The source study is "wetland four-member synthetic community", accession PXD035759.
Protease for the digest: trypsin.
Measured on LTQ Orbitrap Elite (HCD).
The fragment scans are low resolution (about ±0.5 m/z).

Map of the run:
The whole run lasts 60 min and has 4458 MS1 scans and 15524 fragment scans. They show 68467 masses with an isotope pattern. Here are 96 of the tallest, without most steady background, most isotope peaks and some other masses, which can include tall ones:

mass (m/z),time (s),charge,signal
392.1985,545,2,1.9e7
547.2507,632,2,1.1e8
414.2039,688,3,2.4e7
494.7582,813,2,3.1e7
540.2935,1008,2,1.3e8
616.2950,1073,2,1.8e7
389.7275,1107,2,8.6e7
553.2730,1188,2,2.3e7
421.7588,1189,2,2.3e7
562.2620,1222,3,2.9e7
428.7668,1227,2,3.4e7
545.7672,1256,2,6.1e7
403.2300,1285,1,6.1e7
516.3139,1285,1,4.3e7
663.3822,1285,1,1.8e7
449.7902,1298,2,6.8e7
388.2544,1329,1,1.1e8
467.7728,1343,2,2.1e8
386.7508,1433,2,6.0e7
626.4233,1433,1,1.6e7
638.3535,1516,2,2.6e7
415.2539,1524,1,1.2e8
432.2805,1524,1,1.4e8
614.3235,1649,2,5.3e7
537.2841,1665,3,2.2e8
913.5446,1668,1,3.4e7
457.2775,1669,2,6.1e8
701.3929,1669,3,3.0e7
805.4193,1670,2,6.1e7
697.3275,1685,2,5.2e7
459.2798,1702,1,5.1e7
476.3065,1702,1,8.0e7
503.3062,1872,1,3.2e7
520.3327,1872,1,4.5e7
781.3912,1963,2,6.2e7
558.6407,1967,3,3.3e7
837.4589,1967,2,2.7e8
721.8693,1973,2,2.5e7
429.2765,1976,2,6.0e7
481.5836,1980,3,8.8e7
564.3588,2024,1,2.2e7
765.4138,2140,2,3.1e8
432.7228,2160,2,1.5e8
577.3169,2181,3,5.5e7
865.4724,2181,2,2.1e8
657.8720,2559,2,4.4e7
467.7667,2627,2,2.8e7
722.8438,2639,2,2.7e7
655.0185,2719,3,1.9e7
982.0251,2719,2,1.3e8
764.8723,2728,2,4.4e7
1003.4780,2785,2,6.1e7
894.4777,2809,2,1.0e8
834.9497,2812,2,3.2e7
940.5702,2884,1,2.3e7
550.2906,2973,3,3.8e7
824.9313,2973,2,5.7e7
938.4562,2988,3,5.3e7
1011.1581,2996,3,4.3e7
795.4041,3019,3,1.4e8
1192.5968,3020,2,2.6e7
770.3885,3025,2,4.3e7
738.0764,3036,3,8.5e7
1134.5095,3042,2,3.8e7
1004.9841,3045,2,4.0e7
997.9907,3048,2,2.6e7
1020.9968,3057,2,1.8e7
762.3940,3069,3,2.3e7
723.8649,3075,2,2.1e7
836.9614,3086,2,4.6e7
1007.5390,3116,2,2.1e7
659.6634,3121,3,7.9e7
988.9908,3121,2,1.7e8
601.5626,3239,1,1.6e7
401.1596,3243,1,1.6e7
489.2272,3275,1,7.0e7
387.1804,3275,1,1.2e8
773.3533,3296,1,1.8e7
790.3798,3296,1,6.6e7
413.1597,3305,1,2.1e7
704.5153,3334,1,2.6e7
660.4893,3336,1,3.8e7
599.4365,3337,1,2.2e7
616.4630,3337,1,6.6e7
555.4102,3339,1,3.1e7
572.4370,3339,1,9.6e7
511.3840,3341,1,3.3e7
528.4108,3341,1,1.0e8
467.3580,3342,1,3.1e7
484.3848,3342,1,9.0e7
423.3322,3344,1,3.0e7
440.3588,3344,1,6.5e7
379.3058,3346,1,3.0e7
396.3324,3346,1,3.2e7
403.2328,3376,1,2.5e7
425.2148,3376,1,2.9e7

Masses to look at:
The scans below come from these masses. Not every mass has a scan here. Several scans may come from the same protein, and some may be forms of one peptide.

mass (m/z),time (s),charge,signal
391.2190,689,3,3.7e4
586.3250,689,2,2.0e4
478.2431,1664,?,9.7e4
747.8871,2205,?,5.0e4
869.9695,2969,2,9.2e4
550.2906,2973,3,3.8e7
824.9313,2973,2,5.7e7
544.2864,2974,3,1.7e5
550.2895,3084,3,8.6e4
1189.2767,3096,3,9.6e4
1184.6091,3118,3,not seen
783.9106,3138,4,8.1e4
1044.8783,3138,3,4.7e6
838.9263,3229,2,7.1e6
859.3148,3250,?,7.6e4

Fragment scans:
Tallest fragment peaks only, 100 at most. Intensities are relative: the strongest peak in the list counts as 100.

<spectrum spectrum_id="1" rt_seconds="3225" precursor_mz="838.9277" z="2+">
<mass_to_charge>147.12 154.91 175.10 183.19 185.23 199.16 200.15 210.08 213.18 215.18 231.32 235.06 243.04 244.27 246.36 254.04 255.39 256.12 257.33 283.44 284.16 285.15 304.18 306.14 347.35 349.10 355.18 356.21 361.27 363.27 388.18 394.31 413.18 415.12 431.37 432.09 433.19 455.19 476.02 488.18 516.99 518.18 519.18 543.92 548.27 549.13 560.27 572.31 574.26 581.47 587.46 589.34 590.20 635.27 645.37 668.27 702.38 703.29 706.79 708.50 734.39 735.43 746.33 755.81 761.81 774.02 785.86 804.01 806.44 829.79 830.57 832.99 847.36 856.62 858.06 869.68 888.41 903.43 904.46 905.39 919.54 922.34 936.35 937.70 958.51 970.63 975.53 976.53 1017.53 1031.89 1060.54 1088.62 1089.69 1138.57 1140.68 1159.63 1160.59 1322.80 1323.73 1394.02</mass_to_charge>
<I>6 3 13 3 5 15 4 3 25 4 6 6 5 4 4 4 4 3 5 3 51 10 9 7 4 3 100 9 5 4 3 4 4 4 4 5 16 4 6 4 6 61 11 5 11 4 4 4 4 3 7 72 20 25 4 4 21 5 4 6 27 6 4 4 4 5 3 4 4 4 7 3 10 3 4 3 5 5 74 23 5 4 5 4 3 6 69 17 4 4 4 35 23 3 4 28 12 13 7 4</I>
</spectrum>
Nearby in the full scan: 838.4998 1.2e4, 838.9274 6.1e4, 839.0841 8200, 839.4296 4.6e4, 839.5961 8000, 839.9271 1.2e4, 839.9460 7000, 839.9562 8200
Fragment annotation: {"175.10": "y1 +R", "304.18": "y2 +E", "433.19": "y3 +E", "548.27": "y4 +D", "635.27": "y5 +S", "734.39": "y6 +V", "847.36": "y7 +L", "904.46": "y8 +G", "975.53": "y9 +A", "1088.62": "y10 +I", "1159.63": "y11 +A", "1322.80": "y12 +Y", "213.18": "b2 +(+27.99)-IA", "284.16": "b3 +A", "355.18": "b4 +A", "518.18": "b5 +Y", "589.34": "b6 +A", "702.38": "b7 +I", "958.51": "y9-NH3", "185.23": "a2", "256.12": "a3", "356.21": "b4+i", "519.18": "b5+i", "549.13": "y4+i", "590.20": "b6+i", "703.29": "b7+i", "735.43": "y6+i", "905.39": "y8+i", "976.53": "y9+i", "1089.69": "y10+i", "1160.59": "y11+i", "1323.73": "y12+i"}
Putative peptide: (+27.99)-IAAAYAIAGLVSDEER 0.90
Protein: Malic protein NAD-binding (Ccel_0138, B8I4H2)

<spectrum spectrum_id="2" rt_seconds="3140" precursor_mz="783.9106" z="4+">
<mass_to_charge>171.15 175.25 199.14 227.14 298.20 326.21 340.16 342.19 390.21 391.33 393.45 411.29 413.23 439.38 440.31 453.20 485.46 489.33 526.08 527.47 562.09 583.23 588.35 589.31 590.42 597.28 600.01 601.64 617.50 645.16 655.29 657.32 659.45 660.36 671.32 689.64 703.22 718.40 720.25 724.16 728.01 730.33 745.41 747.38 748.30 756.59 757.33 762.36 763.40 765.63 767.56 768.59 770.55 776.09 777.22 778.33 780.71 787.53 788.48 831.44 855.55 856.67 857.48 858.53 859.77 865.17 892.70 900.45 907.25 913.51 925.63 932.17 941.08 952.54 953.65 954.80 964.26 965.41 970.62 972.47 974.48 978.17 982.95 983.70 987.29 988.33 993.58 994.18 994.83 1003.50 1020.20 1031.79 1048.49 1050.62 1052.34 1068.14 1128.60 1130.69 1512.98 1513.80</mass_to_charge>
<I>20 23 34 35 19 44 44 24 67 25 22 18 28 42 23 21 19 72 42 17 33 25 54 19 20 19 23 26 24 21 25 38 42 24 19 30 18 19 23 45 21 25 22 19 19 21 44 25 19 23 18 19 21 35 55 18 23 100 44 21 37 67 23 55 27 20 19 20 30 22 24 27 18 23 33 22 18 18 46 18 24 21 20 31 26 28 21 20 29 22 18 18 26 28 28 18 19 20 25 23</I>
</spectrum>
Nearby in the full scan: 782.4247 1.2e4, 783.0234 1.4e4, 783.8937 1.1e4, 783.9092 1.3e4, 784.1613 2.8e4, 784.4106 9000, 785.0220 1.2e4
Fragment annotation: {"175.25": "y1 +R", "390.21": "y4 +GTG", "489.33": "y5 +V", "588.35": "y6 +V", "659.45": "y7 +A", "730.33": "y8 +A", "787.53": "y9 +G", "858.53": "y10 +A", "757.33": "y16(2+)", "326.21": "b3 +DPI", "439.38": "b4 +I", "657.32": "b6 +FA", "970.62": "b9 +QAN", "952.54": "b9-H2O", "1050.62": "b10-NH3", "298.20": "a3", "411.29": "a4", "391.33": "y4+i", "589.31": "y6+i", "660.36": "y7+i", "788.48": "y9+i"}
Putative peptide: DPIIFAQANPTPEILPEDALEAGAAVVGTGR 0.99
Protein: Malic protein NAD-binding (Ccel_0138, B8I4H2)

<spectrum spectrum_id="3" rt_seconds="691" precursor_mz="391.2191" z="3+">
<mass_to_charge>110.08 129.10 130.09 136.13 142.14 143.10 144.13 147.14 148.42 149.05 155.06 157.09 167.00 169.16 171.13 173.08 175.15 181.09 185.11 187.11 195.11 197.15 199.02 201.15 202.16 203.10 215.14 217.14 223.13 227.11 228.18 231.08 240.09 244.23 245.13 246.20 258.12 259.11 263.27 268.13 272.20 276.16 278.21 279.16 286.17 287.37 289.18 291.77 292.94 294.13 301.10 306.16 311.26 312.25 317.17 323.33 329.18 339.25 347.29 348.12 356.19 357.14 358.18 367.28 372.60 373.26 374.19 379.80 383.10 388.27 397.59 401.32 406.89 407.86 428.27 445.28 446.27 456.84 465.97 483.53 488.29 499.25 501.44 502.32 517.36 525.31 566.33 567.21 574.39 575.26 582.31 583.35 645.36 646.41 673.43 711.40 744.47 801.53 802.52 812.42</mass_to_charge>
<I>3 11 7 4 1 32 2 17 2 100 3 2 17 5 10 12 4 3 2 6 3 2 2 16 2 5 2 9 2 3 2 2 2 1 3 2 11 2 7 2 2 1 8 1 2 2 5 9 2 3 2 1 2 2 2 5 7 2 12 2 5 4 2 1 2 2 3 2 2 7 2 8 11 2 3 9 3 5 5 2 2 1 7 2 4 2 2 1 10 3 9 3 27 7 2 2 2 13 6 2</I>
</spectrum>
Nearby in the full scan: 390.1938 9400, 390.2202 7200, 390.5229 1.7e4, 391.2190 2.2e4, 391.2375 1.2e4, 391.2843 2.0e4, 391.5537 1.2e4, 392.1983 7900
Fragment annotation: {"147.14": "y1 +K", "374.19": "y3 +AR", "445.28": "y4 +A", "574.39": "y5 +E", "645.36": "y6 +A", "323.33": "y6(2+)", "801.53": "y8 +GV", "401.32": "y8(2+)", "465.97": "y9(2+) +E", "501.44": "y10(2+) +A", "171.13": "b2 +AV", "129.10": "y1-H2O", "143.10": "a2", "446.27": "y4+i", "575.26": "y5+i", "646.41": "y6+i", "802.52": "y8+i"}
Putative peptide: AVAEGVAEAARK 0.99
Protein: Malic protein NAD-binding (Ccel_0138, B8I4H2)

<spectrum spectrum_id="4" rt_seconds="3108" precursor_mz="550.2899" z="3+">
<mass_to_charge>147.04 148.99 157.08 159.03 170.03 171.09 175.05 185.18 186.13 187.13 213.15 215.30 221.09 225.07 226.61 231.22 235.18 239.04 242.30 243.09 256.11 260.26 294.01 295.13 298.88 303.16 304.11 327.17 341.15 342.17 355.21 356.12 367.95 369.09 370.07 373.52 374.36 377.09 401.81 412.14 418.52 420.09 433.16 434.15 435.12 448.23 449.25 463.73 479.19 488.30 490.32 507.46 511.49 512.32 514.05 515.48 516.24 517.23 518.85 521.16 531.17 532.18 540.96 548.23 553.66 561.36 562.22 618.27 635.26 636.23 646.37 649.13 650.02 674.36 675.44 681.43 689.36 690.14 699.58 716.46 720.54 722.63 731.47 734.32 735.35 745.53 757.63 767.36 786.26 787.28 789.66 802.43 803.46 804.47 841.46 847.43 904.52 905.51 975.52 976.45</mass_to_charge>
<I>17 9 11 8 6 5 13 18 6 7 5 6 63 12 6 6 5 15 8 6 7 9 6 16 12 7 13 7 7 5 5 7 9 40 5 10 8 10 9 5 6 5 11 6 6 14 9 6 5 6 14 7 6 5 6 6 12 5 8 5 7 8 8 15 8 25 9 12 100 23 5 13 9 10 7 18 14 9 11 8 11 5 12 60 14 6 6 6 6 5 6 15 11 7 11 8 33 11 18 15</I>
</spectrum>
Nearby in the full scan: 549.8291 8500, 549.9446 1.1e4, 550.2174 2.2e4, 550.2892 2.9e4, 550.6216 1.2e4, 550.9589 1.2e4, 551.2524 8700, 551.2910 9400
Compared with scan 1, this peptide measures about 27.99 Da lighter. The peaks in common include that scan's y2, y3, y4, y5, y6, y7, y8 and y9. Shifted by that mass: that scan's b2 to 185.18, b3 to 256.11, b4 to 327.17, b5 to 490.32, b6 to 561.36.
Fragment annotation: {"175.05": "y1 +R", "304.11": "y2 +E", "433.16": "y3 +E", "548.23": "y4 +D", "635.26": "y5 +S", "734.32": "y6 +V", "847.43": "y7 +L", "904.52": "y8 +G", "975.52": "y9 +A", "488.30": "y9(2+)", "185.18": "b2 +IA", "256.11": "b3 +A", "327.17": "b4 +A", "490.32": "b5 +Y", "561.36": "b6 +A", "674.36": "b7 +I", "745.53": "b8 +A", "373.52": "b8(2+)", "802.43": "b9 +G", "401.81": "b9(2+)", "618.27": "y5-NH3", "157.08": "a2 or y1-H2O", "562.22": "b6+i", "636.23": "y5+i", "735.35": "y6+i", "905.51": "y8+i"}
Putative peptide: IAAAYAIAGLVSDEER 0.99
Protein: Malic protein NAD-binding (Ccel_0138, B8I4H2)

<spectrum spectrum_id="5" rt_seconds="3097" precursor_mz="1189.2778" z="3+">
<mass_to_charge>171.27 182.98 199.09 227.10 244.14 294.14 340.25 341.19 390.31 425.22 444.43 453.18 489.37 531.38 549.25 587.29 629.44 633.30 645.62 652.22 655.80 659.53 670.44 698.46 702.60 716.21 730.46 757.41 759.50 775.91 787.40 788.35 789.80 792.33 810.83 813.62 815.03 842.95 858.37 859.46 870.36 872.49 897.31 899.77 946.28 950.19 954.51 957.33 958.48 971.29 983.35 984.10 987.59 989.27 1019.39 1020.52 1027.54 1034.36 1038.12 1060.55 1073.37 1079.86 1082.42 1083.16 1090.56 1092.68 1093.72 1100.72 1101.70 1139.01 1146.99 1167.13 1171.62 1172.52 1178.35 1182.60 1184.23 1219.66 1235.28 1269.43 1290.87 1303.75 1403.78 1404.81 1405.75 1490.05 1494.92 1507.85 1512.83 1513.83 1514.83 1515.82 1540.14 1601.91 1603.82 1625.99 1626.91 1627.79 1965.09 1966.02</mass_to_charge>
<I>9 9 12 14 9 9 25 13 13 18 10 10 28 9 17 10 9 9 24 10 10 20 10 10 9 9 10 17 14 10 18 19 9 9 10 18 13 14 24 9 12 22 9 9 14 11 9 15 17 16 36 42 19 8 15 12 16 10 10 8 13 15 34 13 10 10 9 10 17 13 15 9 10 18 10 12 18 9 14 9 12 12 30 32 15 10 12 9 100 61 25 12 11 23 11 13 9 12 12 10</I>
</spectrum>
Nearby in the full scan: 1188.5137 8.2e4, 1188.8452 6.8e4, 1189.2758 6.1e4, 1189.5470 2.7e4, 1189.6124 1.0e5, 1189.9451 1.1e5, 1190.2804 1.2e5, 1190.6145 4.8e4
Against scan 2, this peptide measures about 433.20 Da heavier. Recurring here: scan 2's y4, y5, y7, y8 and y9. Moved by the same mass: scan 2's b3 to 759.50 (b7 here), b4 to 872.49 (b8 here), b6 to 1090.56 (b10 here), b9 to 1403.78 (b13 here).
Fragment annotation: {"390.31": "y4", "489.37": "y5 +V", "659.53": "y7 +AV", "730.46": "y8 +A", "787.40": "y9 +G", "987.59": "y11 +EA", "1100.72": "y12 +L", "1171.62": "y13 +A", "1512.83": "y16 +PED", "1625.99": "y17 +L", "813.62": "y17(2+)", "870.36": "y18(2+) +I", "1965.09": "y20 +PE", "983.35": "y20(2+)", "1082.42": "y22(2+) +PT", "1139.01": "y23(2+) +N", "549.25": "b5", "759.50": "b7 +PI", "872.49": "b8 +I", "1090.56": "b10 +FA", "645.62": "b12(2+) +QA", "1403.78": "b13 +N", "702.60": "b13(2+)", "1601.91": "b15 +PT", "971.29": "b18(2+) +PEI", "1027.54": "b19(2+) +L", "1490.05": "b29(2+)", "531.38": "b5-H2O", "1513.83": "y16+i", "1626.91": "y17+i", "1966.02": "y20+i"}
Putative peptide: SM(+15.99)AKDPIIFAQANPTPEILPEDALEAGAAVVGTGR 0.99
Protein: Malic protein NAD-binding (Ccel_0138, B8I4H2)

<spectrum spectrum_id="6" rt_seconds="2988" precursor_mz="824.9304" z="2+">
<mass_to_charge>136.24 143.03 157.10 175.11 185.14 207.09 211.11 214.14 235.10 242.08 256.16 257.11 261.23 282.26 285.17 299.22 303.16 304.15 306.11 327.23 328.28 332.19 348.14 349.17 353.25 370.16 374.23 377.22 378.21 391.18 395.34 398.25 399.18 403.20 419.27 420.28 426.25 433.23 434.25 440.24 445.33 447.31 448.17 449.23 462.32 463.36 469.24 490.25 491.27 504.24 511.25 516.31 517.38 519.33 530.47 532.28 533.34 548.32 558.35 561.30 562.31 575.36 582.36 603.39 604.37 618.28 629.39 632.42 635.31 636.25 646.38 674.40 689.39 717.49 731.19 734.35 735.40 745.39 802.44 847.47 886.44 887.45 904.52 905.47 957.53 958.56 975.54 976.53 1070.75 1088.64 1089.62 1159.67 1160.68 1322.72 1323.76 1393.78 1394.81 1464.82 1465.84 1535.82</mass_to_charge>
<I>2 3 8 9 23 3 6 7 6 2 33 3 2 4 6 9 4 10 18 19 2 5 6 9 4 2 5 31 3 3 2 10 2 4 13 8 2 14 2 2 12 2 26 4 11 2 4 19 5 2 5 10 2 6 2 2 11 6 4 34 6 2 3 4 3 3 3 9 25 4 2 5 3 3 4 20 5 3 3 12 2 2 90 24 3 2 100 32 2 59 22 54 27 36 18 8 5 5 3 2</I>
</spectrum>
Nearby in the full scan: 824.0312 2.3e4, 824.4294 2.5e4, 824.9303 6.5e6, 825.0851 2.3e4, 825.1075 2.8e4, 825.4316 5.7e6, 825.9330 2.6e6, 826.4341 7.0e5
Same neutral mass as scan 4, at another charge, but 2 min earlier. Shared peaks include scan 4's y2, y3, y4, y5, y6, y7, y8 and y9.
Fragment annotation: {"175.11": "y1 +R", "304.15": "y2 +E", "433.23": "y3 +E", "548.32": "y4 +D", "635.31": "y5 +S", "734.35": "y6 +V", "847.47": "y7 +L", "904.52": "y8 +G", "975.54": "y9 +A", "1088.64": "y10 +I", "1159.67": "y11 +A", "1322.72": "y12 +Y", "1393.78": "y13 +A", "1464.82": "y14 +A", "1535.82": "y15 +A", "185.14": "b2 +IA", "256.16": "b3 +A", "327.23": "b4 +A", "490.25": "b5 +Y", "561.30": "b6 +A", "674.40": "b7 +I", "745.39": "b8 +A", "802.44": "b9 +G", "618.28": "y5-NH3", "886.44": "y8-H2O", "957.53": "y9-H2O", "299.22": "a4", "462.32": "a5", "533.34": "a6", "646.38": "a7", "717.49": "a8", "157.10": "y1-H2O or a2", "136.24": "Imm-Y", "434.25": "y3+i", "491.27": "b5+i", "562.31": "b6+i", "636.25": "y5+i", "735.40": "y6+i", "905.47": "y8+i", "976.53": "y9+i", "1089.62": "y10+i", "1160.68": "y11+i", "1323.76": "y12+i", "1394.81": "y13+i", "1465.84": "y14+i"}
Putative peptide: IAAAYAIAGLVSDEER 0.99
Protein: Malic protein NAD-binding (Ccel_0138, B8I4H2)

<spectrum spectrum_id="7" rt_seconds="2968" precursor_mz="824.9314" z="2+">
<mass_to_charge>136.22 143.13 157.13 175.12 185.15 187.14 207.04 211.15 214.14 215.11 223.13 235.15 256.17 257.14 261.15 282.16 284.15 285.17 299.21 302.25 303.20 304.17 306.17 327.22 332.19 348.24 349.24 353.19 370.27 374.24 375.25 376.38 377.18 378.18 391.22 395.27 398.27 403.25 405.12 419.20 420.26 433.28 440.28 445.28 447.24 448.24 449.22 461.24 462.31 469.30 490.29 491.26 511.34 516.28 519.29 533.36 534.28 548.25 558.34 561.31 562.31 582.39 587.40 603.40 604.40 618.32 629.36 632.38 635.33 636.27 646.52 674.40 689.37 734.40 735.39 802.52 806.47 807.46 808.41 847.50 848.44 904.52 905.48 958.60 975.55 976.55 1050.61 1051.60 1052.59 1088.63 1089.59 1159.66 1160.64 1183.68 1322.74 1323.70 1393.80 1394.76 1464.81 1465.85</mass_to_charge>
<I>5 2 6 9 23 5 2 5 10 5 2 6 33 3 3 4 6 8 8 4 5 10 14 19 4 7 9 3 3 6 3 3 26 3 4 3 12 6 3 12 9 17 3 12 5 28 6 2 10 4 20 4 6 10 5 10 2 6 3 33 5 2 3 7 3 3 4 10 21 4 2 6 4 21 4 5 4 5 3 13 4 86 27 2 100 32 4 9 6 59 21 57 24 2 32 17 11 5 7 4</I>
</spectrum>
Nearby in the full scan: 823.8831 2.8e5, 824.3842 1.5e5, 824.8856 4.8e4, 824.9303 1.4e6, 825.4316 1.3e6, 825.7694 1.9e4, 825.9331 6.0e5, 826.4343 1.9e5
The same neutral mass as scan 4, at another charge, but 2 min earlier. The peaks in common include scan 4's y2, y3, y4, y5, y6, y7, y8 and y9.
Fragment annotation: {"175.12": "y1 +R", "304.17": "y2 +E", "433.28": "y3 +E", "548.25": "y4 +D", "635.33": "y5 +S", "734.40": "y6 +V", "847.50": "y7 +L", "904.52": "y8 +G", "975.55": "y9 +A", "1088.63": "y10 +I", "1159.66": "y11 +A", "1322.74": "y12 +Y", "1393.80": "y13 +A", "1464.81": "y14 +A", "185.15": "b2 +IA", "256.17": "b3 +A", "327.22": "b4 +A", "490.29": "b5 +Y", "561.31": "b6 +A", "674.40": "b7 +I", "802.52": "b9 +AG", "618.32": "y5-NH3", "958.60": "y9-NH3", "299.21": "a4", "462.31": "a5", "533.36": "a6", "646.52": "a7", "136.22": "Imm-Y", "491.26": "b5+i", "562.31": "b6+i", "636.27": "y5+i", "735.39": "y6+i", "848.44": "y7+i", "905.48": "y8+i", "976.55": "y9+i", "1089.59": "y10+i", "1160.64": "y11+i", "1323.70": "y12+i", "1394.76": "y13+i", "1465.85": "y14+i"}
Putative peptide: IAAAYAIAGLVSDEER 0.99
Protein: Malic protein NAD-binding (Ccel_0138, B8I4H2)

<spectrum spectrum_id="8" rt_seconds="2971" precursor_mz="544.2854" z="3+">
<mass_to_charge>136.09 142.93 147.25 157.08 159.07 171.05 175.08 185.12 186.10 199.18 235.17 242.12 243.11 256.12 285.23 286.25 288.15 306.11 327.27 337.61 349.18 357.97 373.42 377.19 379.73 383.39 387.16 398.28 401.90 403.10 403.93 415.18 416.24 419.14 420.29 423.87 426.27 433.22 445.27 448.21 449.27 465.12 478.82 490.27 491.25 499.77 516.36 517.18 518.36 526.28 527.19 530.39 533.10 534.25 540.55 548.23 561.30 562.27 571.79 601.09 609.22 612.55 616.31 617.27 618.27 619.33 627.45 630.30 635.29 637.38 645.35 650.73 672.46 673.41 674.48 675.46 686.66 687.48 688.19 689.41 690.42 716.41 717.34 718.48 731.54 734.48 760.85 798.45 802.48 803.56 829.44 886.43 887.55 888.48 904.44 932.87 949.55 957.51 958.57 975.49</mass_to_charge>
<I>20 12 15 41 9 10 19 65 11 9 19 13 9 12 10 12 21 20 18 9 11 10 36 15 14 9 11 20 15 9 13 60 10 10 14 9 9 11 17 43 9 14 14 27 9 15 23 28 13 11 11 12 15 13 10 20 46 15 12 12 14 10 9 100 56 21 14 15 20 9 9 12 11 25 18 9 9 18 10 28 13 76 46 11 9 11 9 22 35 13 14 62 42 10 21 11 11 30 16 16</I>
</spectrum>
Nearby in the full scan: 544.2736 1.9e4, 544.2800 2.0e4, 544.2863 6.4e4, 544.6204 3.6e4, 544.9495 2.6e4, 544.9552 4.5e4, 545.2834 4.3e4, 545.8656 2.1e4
Fragment annotation: no ion series assigned
Putative peptide: unidentified

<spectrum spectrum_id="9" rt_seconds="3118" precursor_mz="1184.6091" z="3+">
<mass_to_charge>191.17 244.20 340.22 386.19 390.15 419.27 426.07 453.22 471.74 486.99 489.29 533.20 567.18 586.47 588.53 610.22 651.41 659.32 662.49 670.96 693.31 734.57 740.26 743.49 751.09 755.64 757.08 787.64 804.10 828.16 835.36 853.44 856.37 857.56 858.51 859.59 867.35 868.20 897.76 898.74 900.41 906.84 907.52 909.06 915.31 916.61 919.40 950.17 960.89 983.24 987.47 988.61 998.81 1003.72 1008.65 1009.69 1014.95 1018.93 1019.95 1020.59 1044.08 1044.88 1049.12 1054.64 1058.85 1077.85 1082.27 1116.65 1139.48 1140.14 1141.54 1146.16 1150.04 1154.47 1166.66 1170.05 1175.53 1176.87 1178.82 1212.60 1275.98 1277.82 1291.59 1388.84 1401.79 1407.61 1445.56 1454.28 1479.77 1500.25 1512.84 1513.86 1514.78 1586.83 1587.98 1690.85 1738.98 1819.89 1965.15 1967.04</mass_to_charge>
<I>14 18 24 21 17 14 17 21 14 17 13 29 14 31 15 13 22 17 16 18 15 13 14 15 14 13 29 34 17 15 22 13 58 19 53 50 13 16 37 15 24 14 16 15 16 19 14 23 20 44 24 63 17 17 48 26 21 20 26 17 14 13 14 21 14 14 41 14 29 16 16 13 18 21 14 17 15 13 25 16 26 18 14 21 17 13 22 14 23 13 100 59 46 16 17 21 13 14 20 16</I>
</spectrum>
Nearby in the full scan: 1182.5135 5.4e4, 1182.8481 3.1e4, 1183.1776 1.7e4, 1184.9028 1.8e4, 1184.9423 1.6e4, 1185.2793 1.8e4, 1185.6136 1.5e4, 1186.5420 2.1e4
Fragment annotation: {"390.15": "y4", "489.29": "y5 +V", "588.53": "y6 +V", "659.32": "y7 +A", "787.64": "y9 +GA", "858.51": "y10 +A", "987.47": "y11 +E", "586.47": "y13(2+) +AL", "1512.84": "y16 +PED", "757.08": "y16(2+)", "1738.98": "y18 +IL", "1965.15": "y20 +PE", "983.24": "y20(2+)", "1082.27": "y22(2+) +PT", "1139.48": "y23(2+) +N(+0.98)", "1175.53": "y24(2+) +A", "533.20": "b5", "856.37": "b8 +PII", "1003.72": "b9 +F", "1388.84": "b13", "1586.83": "b15 +PT", "906.84": "b17(2+) +PE", "1019.95": "b19(2+) +IL", "191.17": "a2", "743.49": "b7 or b14(2+)", "857.56": "b8+i", "1513.86": "y16+i", "1587.98": "b15+i"}
Putative peptide: SMAKDPIIFAQAN(+0.98)PTPEILPEDALEAGAAVVGTGR picked at isotope +1 0.80; else SMAKDPIIFAQ(+0.98)ANPTPEILPEDALEAGAAVVGTGR picked at isotope +1 0.05
Protein: Malic protein NAD-binding (Ccel_0138, B8I4H2)

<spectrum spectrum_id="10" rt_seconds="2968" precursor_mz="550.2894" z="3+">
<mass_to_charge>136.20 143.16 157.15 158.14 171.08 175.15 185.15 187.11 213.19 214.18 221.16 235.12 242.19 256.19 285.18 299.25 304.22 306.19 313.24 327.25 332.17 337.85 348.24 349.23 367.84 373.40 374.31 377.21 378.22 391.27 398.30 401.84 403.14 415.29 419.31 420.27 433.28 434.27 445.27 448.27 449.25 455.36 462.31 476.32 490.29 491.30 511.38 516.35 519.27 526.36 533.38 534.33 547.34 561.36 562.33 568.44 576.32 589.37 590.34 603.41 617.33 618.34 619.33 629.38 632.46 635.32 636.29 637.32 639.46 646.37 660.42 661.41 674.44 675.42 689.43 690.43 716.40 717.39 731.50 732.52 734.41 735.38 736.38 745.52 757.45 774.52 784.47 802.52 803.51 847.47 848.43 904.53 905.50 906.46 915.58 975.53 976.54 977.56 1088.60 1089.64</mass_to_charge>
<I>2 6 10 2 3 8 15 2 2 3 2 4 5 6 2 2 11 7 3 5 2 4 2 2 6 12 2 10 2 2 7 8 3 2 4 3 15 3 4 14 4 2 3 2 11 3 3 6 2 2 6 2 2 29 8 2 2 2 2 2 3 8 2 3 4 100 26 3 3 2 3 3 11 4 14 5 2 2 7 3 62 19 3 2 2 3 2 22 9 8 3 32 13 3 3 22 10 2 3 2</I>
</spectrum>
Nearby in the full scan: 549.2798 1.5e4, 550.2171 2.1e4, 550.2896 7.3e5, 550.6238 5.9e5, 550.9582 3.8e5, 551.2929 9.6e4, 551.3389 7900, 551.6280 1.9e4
The same neutral mass as scan 6, in a different charge state and at about the same time. Shared peaks include that scan's y2, y3, y5, y6, y7, y8, y9 and y10.
Fragment annotation: {"175.15": "y1 +R", "304.22": "y2 +E", "433.28": "y3 +E", "635.32": "y5 +SD", "734.41": "y6 +V", "847.47": "y7 +L", "904.53": "y8 +G", "975.53": "y9 +A", "1088.60": "y10 +I", "185.15": "b2 +IA", "256.19": "b3 +A", "327.25": "b4 +A", "490.29": "b5 +Y", "561.36": "b6 +A", "674.44": "b7 +I", "745.52": "b8 +A", "373.40": "b8(2+)", "802.52": "b9 +G", "401.84": "b9(2+)", "915.58": "b10 +L", "617.33": "y5-H2O", "618.34": "y5-NH3", "716.40": "y6-H2O", "717.39": "y6-NH3", "157.15": "a2 or y1-H2O", "434.27": "y3+i", "491.30": "b5+i", "562.33": "b6+i", "619.33": "y5-NH3+i", "636.29": "y5+i", "675.42": "b7+i", "735.38": "y6+i", "803.51": "b9+i", "848.43": "y7+i", "905.50": "y8+i", "976.54": "y9+i", "1089.64": "y10+i"}
Putative peptide: IAAAYAIAGLVSDEER 0.99
Protein: Malic protein NAD-binding (Ccel_0138, B8I4H2)

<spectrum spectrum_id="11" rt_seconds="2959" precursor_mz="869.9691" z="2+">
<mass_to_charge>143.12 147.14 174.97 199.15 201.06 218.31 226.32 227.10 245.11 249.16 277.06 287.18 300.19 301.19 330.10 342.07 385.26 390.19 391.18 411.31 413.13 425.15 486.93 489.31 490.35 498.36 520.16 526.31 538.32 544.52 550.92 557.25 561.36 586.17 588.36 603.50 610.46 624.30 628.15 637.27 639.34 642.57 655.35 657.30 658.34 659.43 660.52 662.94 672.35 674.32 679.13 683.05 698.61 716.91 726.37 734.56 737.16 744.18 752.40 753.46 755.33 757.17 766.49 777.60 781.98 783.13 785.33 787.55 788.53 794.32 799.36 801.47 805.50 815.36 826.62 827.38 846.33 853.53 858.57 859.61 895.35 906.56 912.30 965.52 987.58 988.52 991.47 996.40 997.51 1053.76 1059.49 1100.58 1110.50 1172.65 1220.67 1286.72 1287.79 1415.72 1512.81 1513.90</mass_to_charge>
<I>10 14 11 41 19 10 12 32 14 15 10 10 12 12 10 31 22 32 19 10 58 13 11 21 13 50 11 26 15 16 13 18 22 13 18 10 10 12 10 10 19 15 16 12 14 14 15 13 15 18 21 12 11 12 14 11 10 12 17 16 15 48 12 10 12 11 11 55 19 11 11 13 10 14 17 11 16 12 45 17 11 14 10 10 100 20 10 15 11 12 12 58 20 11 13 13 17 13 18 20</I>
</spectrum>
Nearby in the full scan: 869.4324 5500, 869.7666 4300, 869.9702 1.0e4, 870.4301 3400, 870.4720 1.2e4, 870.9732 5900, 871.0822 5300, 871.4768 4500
Against scan 2, this peptide measures about 1393.69 Da lighter. The peaks in common include that scan's y4, y5, y6, y7, y9, y10 and y16(2+).
Fragment annotation: {"390.19": "y4", "489.31": "y5 +V", "588.36": "y6 +V", "659.43": "y7 +A", "787.55": "y9 +GA", "858.57": "y10 +A", "987.58": "y11 +E", "1100.58": "y12 +L", "550.92": "y12(2+)", "1286.72": "y14 +DA", "1415.72": "y15 +E", "1512.81": "y16 +P", "757.17": "y16(2+)", "227.10": "b2 +IL", "639.34": "b6", "752.40": "b7 +L", "991.47": "b10-H2O", "199.15": "a2", "853.53": "a8", "788.53": "y9+i", "859.61": "y10+i", "988.52": "y11+i", "1513.90": "y16+i"}
Putative peptide: ILPEDALEAGAAVVGTGR 0.99
Protein: Malic protein NAD-binding (Ccel_0138, B8I4H2)

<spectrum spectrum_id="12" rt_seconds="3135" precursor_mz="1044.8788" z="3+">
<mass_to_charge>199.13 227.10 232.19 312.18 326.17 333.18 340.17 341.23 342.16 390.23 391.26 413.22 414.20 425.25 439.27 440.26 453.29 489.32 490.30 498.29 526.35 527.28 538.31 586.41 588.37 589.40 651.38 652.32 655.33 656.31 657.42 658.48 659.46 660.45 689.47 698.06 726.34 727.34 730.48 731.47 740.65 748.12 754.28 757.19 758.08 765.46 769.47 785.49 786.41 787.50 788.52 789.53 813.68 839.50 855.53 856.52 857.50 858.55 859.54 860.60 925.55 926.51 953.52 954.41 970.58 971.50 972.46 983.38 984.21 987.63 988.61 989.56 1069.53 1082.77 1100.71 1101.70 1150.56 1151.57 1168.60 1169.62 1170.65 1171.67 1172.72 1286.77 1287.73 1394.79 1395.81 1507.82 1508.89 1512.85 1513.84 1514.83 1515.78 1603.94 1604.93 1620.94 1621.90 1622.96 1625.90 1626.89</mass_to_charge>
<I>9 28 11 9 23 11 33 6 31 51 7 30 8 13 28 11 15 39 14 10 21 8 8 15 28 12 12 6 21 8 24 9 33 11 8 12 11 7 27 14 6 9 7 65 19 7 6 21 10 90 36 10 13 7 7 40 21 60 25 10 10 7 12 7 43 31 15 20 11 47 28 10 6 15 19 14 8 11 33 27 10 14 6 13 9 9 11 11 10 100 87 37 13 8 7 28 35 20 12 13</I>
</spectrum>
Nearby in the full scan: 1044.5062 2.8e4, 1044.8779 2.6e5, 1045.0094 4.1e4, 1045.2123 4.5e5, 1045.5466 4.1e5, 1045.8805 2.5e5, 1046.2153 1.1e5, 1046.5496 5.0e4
The same neutral mass as scan 2, at another charge and at about the same time. The peaks in common include that scan's y4, y5, y6, y7, y8, y9, y10 and y16(2+).
Fragment annotation: {"232.19": "y2 +GR", "333.18": "y3 +T", "390.23": "y4 +G", "489.32": "y5 +V", "588.37": "y6 +V", "659.46": "y7 +A", "730.48": "y8 +A", "787.50": "y9 +G", "858.55": "y10 +A", "987.63": "y11 +E", "1100.71": "y12 +L", "1171.67": "y13 +A", "1286.77": "y14 +D", "1512.85": "y16 +PE", "757.19": "y16(2+)", "1625.90": "y17 +L", "813.68": "y17(2+)", "983.38": "y20(2+) +PEI", "326.17": "b3 +DPI", "439.27": "b4 +I", "586.41": "b5 +F", "657.42": "b6 +A", "785.49": "b7 +Q", "856.52": "b8 +A", "970.58": "b9 +N", "1168.60": "b11 +PT", "1394.79": "b13 +PE", "1507.82": "b14 +I", "1620.94": "b15 +L", "769.47": "y9-H2O", "748.12": "y16-H2O(2+)", "925.55": "y19-H2O(2+)", "839.50": "b8-NH3", "953.52": "b9-NH3", "1150.56": "b11-H2O", "1603.94": "b15-NH3", "391.26": "y4+i", "440.26": "b4+i", "490.30": "y5+i", "589.40": "y6+i", "658.48": "b6+i", "660.45": "y7+i", "731.47": "y8+i", "786.41": "b7+i", "788.52": "y9+i", "857.50": "b8+i", "954.41": "b9-NH3+i", "971.50": "b9+i", "988.61": "y11+i", "1101.70": "y12+i", "1169.62": "b11+i", "1172.72": "y13+i", "1287.73": "y14+i", "1508.89": "b14+i", "1513.84": "y16+i", "1604.93": "b15-NH3+i", "1621.90": "b15+i", "1626.89": "y17+i"}
Putative peptide: DPIIFAQANPTPEILPEDALEAGAAVVGTGR 0.99
Protein: Malic protein NAD-binding (Ccel_0138, B8I4H2)

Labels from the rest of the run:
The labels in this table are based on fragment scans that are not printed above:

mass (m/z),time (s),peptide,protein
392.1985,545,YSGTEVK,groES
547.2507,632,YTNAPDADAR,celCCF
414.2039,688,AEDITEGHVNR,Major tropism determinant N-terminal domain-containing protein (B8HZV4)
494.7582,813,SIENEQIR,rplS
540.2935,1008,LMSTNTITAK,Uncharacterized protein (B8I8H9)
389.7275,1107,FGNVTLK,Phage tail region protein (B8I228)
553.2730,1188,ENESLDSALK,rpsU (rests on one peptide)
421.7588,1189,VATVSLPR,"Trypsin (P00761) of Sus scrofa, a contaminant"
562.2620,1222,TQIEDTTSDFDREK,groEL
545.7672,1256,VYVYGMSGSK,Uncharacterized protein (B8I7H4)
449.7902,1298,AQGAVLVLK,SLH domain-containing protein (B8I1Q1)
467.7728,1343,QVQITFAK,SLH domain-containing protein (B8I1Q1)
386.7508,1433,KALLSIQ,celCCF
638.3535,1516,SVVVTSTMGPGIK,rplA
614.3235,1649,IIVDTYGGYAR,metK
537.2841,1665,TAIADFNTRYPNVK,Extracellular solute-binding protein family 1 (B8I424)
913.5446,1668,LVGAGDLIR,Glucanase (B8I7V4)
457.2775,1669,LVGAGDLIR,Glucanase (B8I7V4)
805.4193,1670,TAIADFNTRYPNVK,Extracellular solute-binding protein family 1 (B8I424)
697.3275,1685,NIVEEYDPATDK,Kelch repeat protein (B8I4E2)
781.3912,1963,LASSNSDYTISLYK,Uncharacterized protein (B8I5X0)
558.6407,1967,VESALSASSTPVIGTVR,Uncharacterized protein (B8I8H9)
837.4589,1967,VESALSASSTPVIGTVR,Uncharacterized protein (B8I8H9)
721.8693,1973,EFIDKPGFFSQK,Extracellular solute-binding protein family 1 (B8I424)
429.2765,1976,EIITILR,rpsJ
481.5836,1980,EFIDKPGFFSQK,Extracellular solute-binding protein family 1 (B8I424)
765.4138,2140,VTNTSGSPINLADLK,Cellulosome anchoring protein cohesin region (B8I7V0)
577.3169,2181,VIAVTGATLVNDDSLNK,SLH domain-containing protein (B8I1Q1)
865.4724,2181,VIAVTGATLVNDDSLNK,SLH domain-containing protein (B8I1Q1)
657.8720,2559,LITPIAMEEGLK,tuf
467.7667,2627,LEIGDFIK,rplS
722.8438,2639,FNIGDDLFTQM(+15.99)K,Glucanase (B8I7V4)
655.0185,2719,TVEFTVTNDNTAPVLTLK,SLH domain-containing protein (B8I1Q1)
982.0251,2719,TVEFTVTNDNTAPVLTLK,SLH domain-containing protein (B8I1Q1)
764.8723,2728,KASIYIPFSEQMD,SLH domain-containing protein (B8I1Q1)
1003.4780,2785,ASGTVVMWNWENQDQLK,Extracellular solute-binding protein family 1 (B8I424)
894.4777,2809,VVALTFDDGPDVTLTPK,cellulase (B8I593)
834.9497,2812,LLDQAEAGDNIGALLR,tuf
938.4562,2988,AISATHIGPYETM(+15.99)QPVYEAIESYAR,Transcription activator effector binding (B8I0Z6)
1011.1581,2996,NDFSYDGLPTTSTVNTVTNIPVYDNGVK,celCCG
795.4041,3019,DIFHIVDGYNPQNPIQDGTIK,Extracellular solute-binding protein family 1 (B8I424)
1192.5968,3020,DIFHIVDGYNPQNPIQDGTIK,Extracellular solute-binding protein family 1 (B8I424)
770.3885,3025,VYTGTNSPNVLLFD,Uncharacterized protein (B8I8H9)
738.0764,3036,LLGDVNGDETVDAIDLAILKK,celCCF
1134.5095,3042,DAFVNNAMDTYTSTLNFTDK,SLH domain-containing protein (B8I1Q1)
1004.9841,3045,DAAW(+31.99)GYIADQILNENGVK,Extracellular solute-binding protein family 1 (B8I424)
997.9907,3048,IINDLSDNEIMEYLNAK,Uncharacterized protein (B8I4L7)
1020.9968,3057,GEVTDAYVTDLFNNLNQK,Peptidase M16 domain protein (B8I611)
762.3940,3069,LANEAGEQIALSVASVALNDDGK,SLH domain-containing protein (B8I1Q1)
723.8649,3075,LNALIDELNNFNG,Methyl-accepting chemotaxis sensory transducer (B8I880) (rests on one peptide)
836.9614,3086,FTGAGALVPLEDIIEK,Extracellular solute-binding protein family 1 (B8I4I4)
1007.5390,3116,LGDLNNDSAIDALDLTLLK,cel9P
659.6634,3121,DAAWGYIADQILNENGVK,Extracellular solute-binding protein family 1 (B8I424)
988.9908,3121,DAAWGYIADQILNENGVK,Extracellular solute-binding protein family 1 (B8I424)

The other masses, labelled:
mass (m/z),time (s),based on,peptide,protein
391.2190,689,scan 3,AVAEGVAEAARK,Malic protein NAD-binding (B8I4H2)
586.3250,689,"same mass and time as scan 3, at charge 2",AVAEGVAEAARK,Malic protein NAD-binding (B8I4H2)
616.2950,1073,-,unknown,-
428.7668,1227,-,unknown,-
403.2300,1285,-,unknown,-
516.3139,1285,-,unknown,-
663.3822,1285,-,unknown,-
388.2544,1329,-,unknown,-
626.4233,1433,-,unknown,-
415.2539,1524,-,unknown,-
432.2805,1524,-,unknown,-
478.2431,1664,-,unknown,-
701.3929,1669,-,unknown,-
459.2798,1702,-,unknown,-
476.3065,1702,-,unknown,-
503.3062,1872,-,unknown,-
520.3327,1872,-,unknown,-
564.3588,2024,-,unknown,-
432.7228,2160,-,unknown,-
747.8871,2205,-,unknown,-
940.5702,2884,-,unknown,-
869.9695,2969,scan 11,ILPEDALEAGAAVVGTGR,Malic protein NAD-binding (B8I4H2)
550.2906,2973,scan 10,IAAAYAIAGLVSDEER,Malic protein NAD-binding (B8I4H2)
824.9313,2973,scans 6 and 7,IAAAYAIAGLVSDEER,Malic protein NAD-binding (B8I4H2)
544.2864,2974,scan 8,unknown,-
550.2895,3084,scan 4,IAAAYAIAGLVSDEER,Malic protein NAD-binding (B8I4H2)
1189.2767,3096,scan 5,SM(+15.99)AKDPIIFAQANPTPEILPEDALEAGAAVVGTGR,Malic protein NAD-binding (B8I4H2)
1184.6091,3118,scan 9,SMAKDPIIFAQAN(+0.98)PTPEILPEDALEAGAAVVGTGR picked at isotope +1 (uncertain),Malic protein NAD-binding (B8I4H2)
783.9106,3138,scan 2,DPIIFAQANPTPEILPEDALEAGAAVVGTGR,Malic protein NAD-binding (B8I4H2)
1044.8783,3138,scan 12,DPIIFAQANPTPEILPEDALEAGAAVVGTGR,Malic protein NAD-binding (B8I4H2)
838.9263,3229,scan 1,(+27.99)-IAAAYAIAGLVSDEER,Malic protein NAD-binding (B8I4H2)
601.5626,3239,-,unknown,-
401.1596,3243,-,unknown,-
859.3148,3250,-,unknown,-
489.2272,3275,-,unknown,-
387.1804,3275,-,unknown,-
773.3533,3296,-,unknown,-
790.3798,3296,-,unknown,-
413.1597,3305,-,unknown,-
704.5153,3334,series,"probably an ethoxylated polymer, in a series 44.026 Da apart in neutral mass",-
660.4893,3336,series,"probably an ethoxylated polymer, in a series 44.026 Da apart in neutral mass",-
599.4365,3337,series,"probably an ethoxylated polymer, in a series 44.026 Da apart in neutral mass",-
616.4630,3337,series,"probably an ethoxylated polymer, in a series 44.026 Da apart in neutral mass",-
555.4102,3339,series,"probably an ethoxylated polymer, in a series 44.026 Da apart in neutral mass",-
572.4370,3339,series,"probably an ethoxylated polymer, in a series 44.026 Da apart in neutral mass",-
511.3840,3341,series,"probably an ethoxylated polymer, in a series 44.026 Da apart in neutral mass",-
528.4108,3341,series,"probably an ethoxylated polymer, in a series 44.026 Da apart in neutral mass",-
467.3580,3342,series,"probably an ethoxylated polymer, in a series 44.026 Da apart in neutral mass",-
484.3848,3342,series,"probably an ethoxylated polymer, in a series 44.026 Da apart in neutral mass",-
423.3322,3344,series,"probably an ethoxylated polymer, in a series 44.026 Da apart in neutral mass",-
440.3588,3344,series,"probably an ethoxylated polymer, in a series 44.026 Da apart in neutral mass",-
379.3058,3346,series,"probably an ethoxylated polymer, in a series 44.026 Da apart in neutral mass",-
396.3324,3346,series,"probably an ethoxylated polymer, in a series 44.026 Da apart in neutral mass",-
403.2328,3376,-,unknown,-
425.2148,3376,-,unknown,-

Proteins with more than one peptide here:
- Scans 1, 2, 3, 4, 5, 6, 7, 9, 10, 11 and 12: 5 peptides of Malic protein NAD-binding (Ccel_0138, B8I4H2). These scans cover residues 274-308, 342-357 and 374-385 of its 391 residues.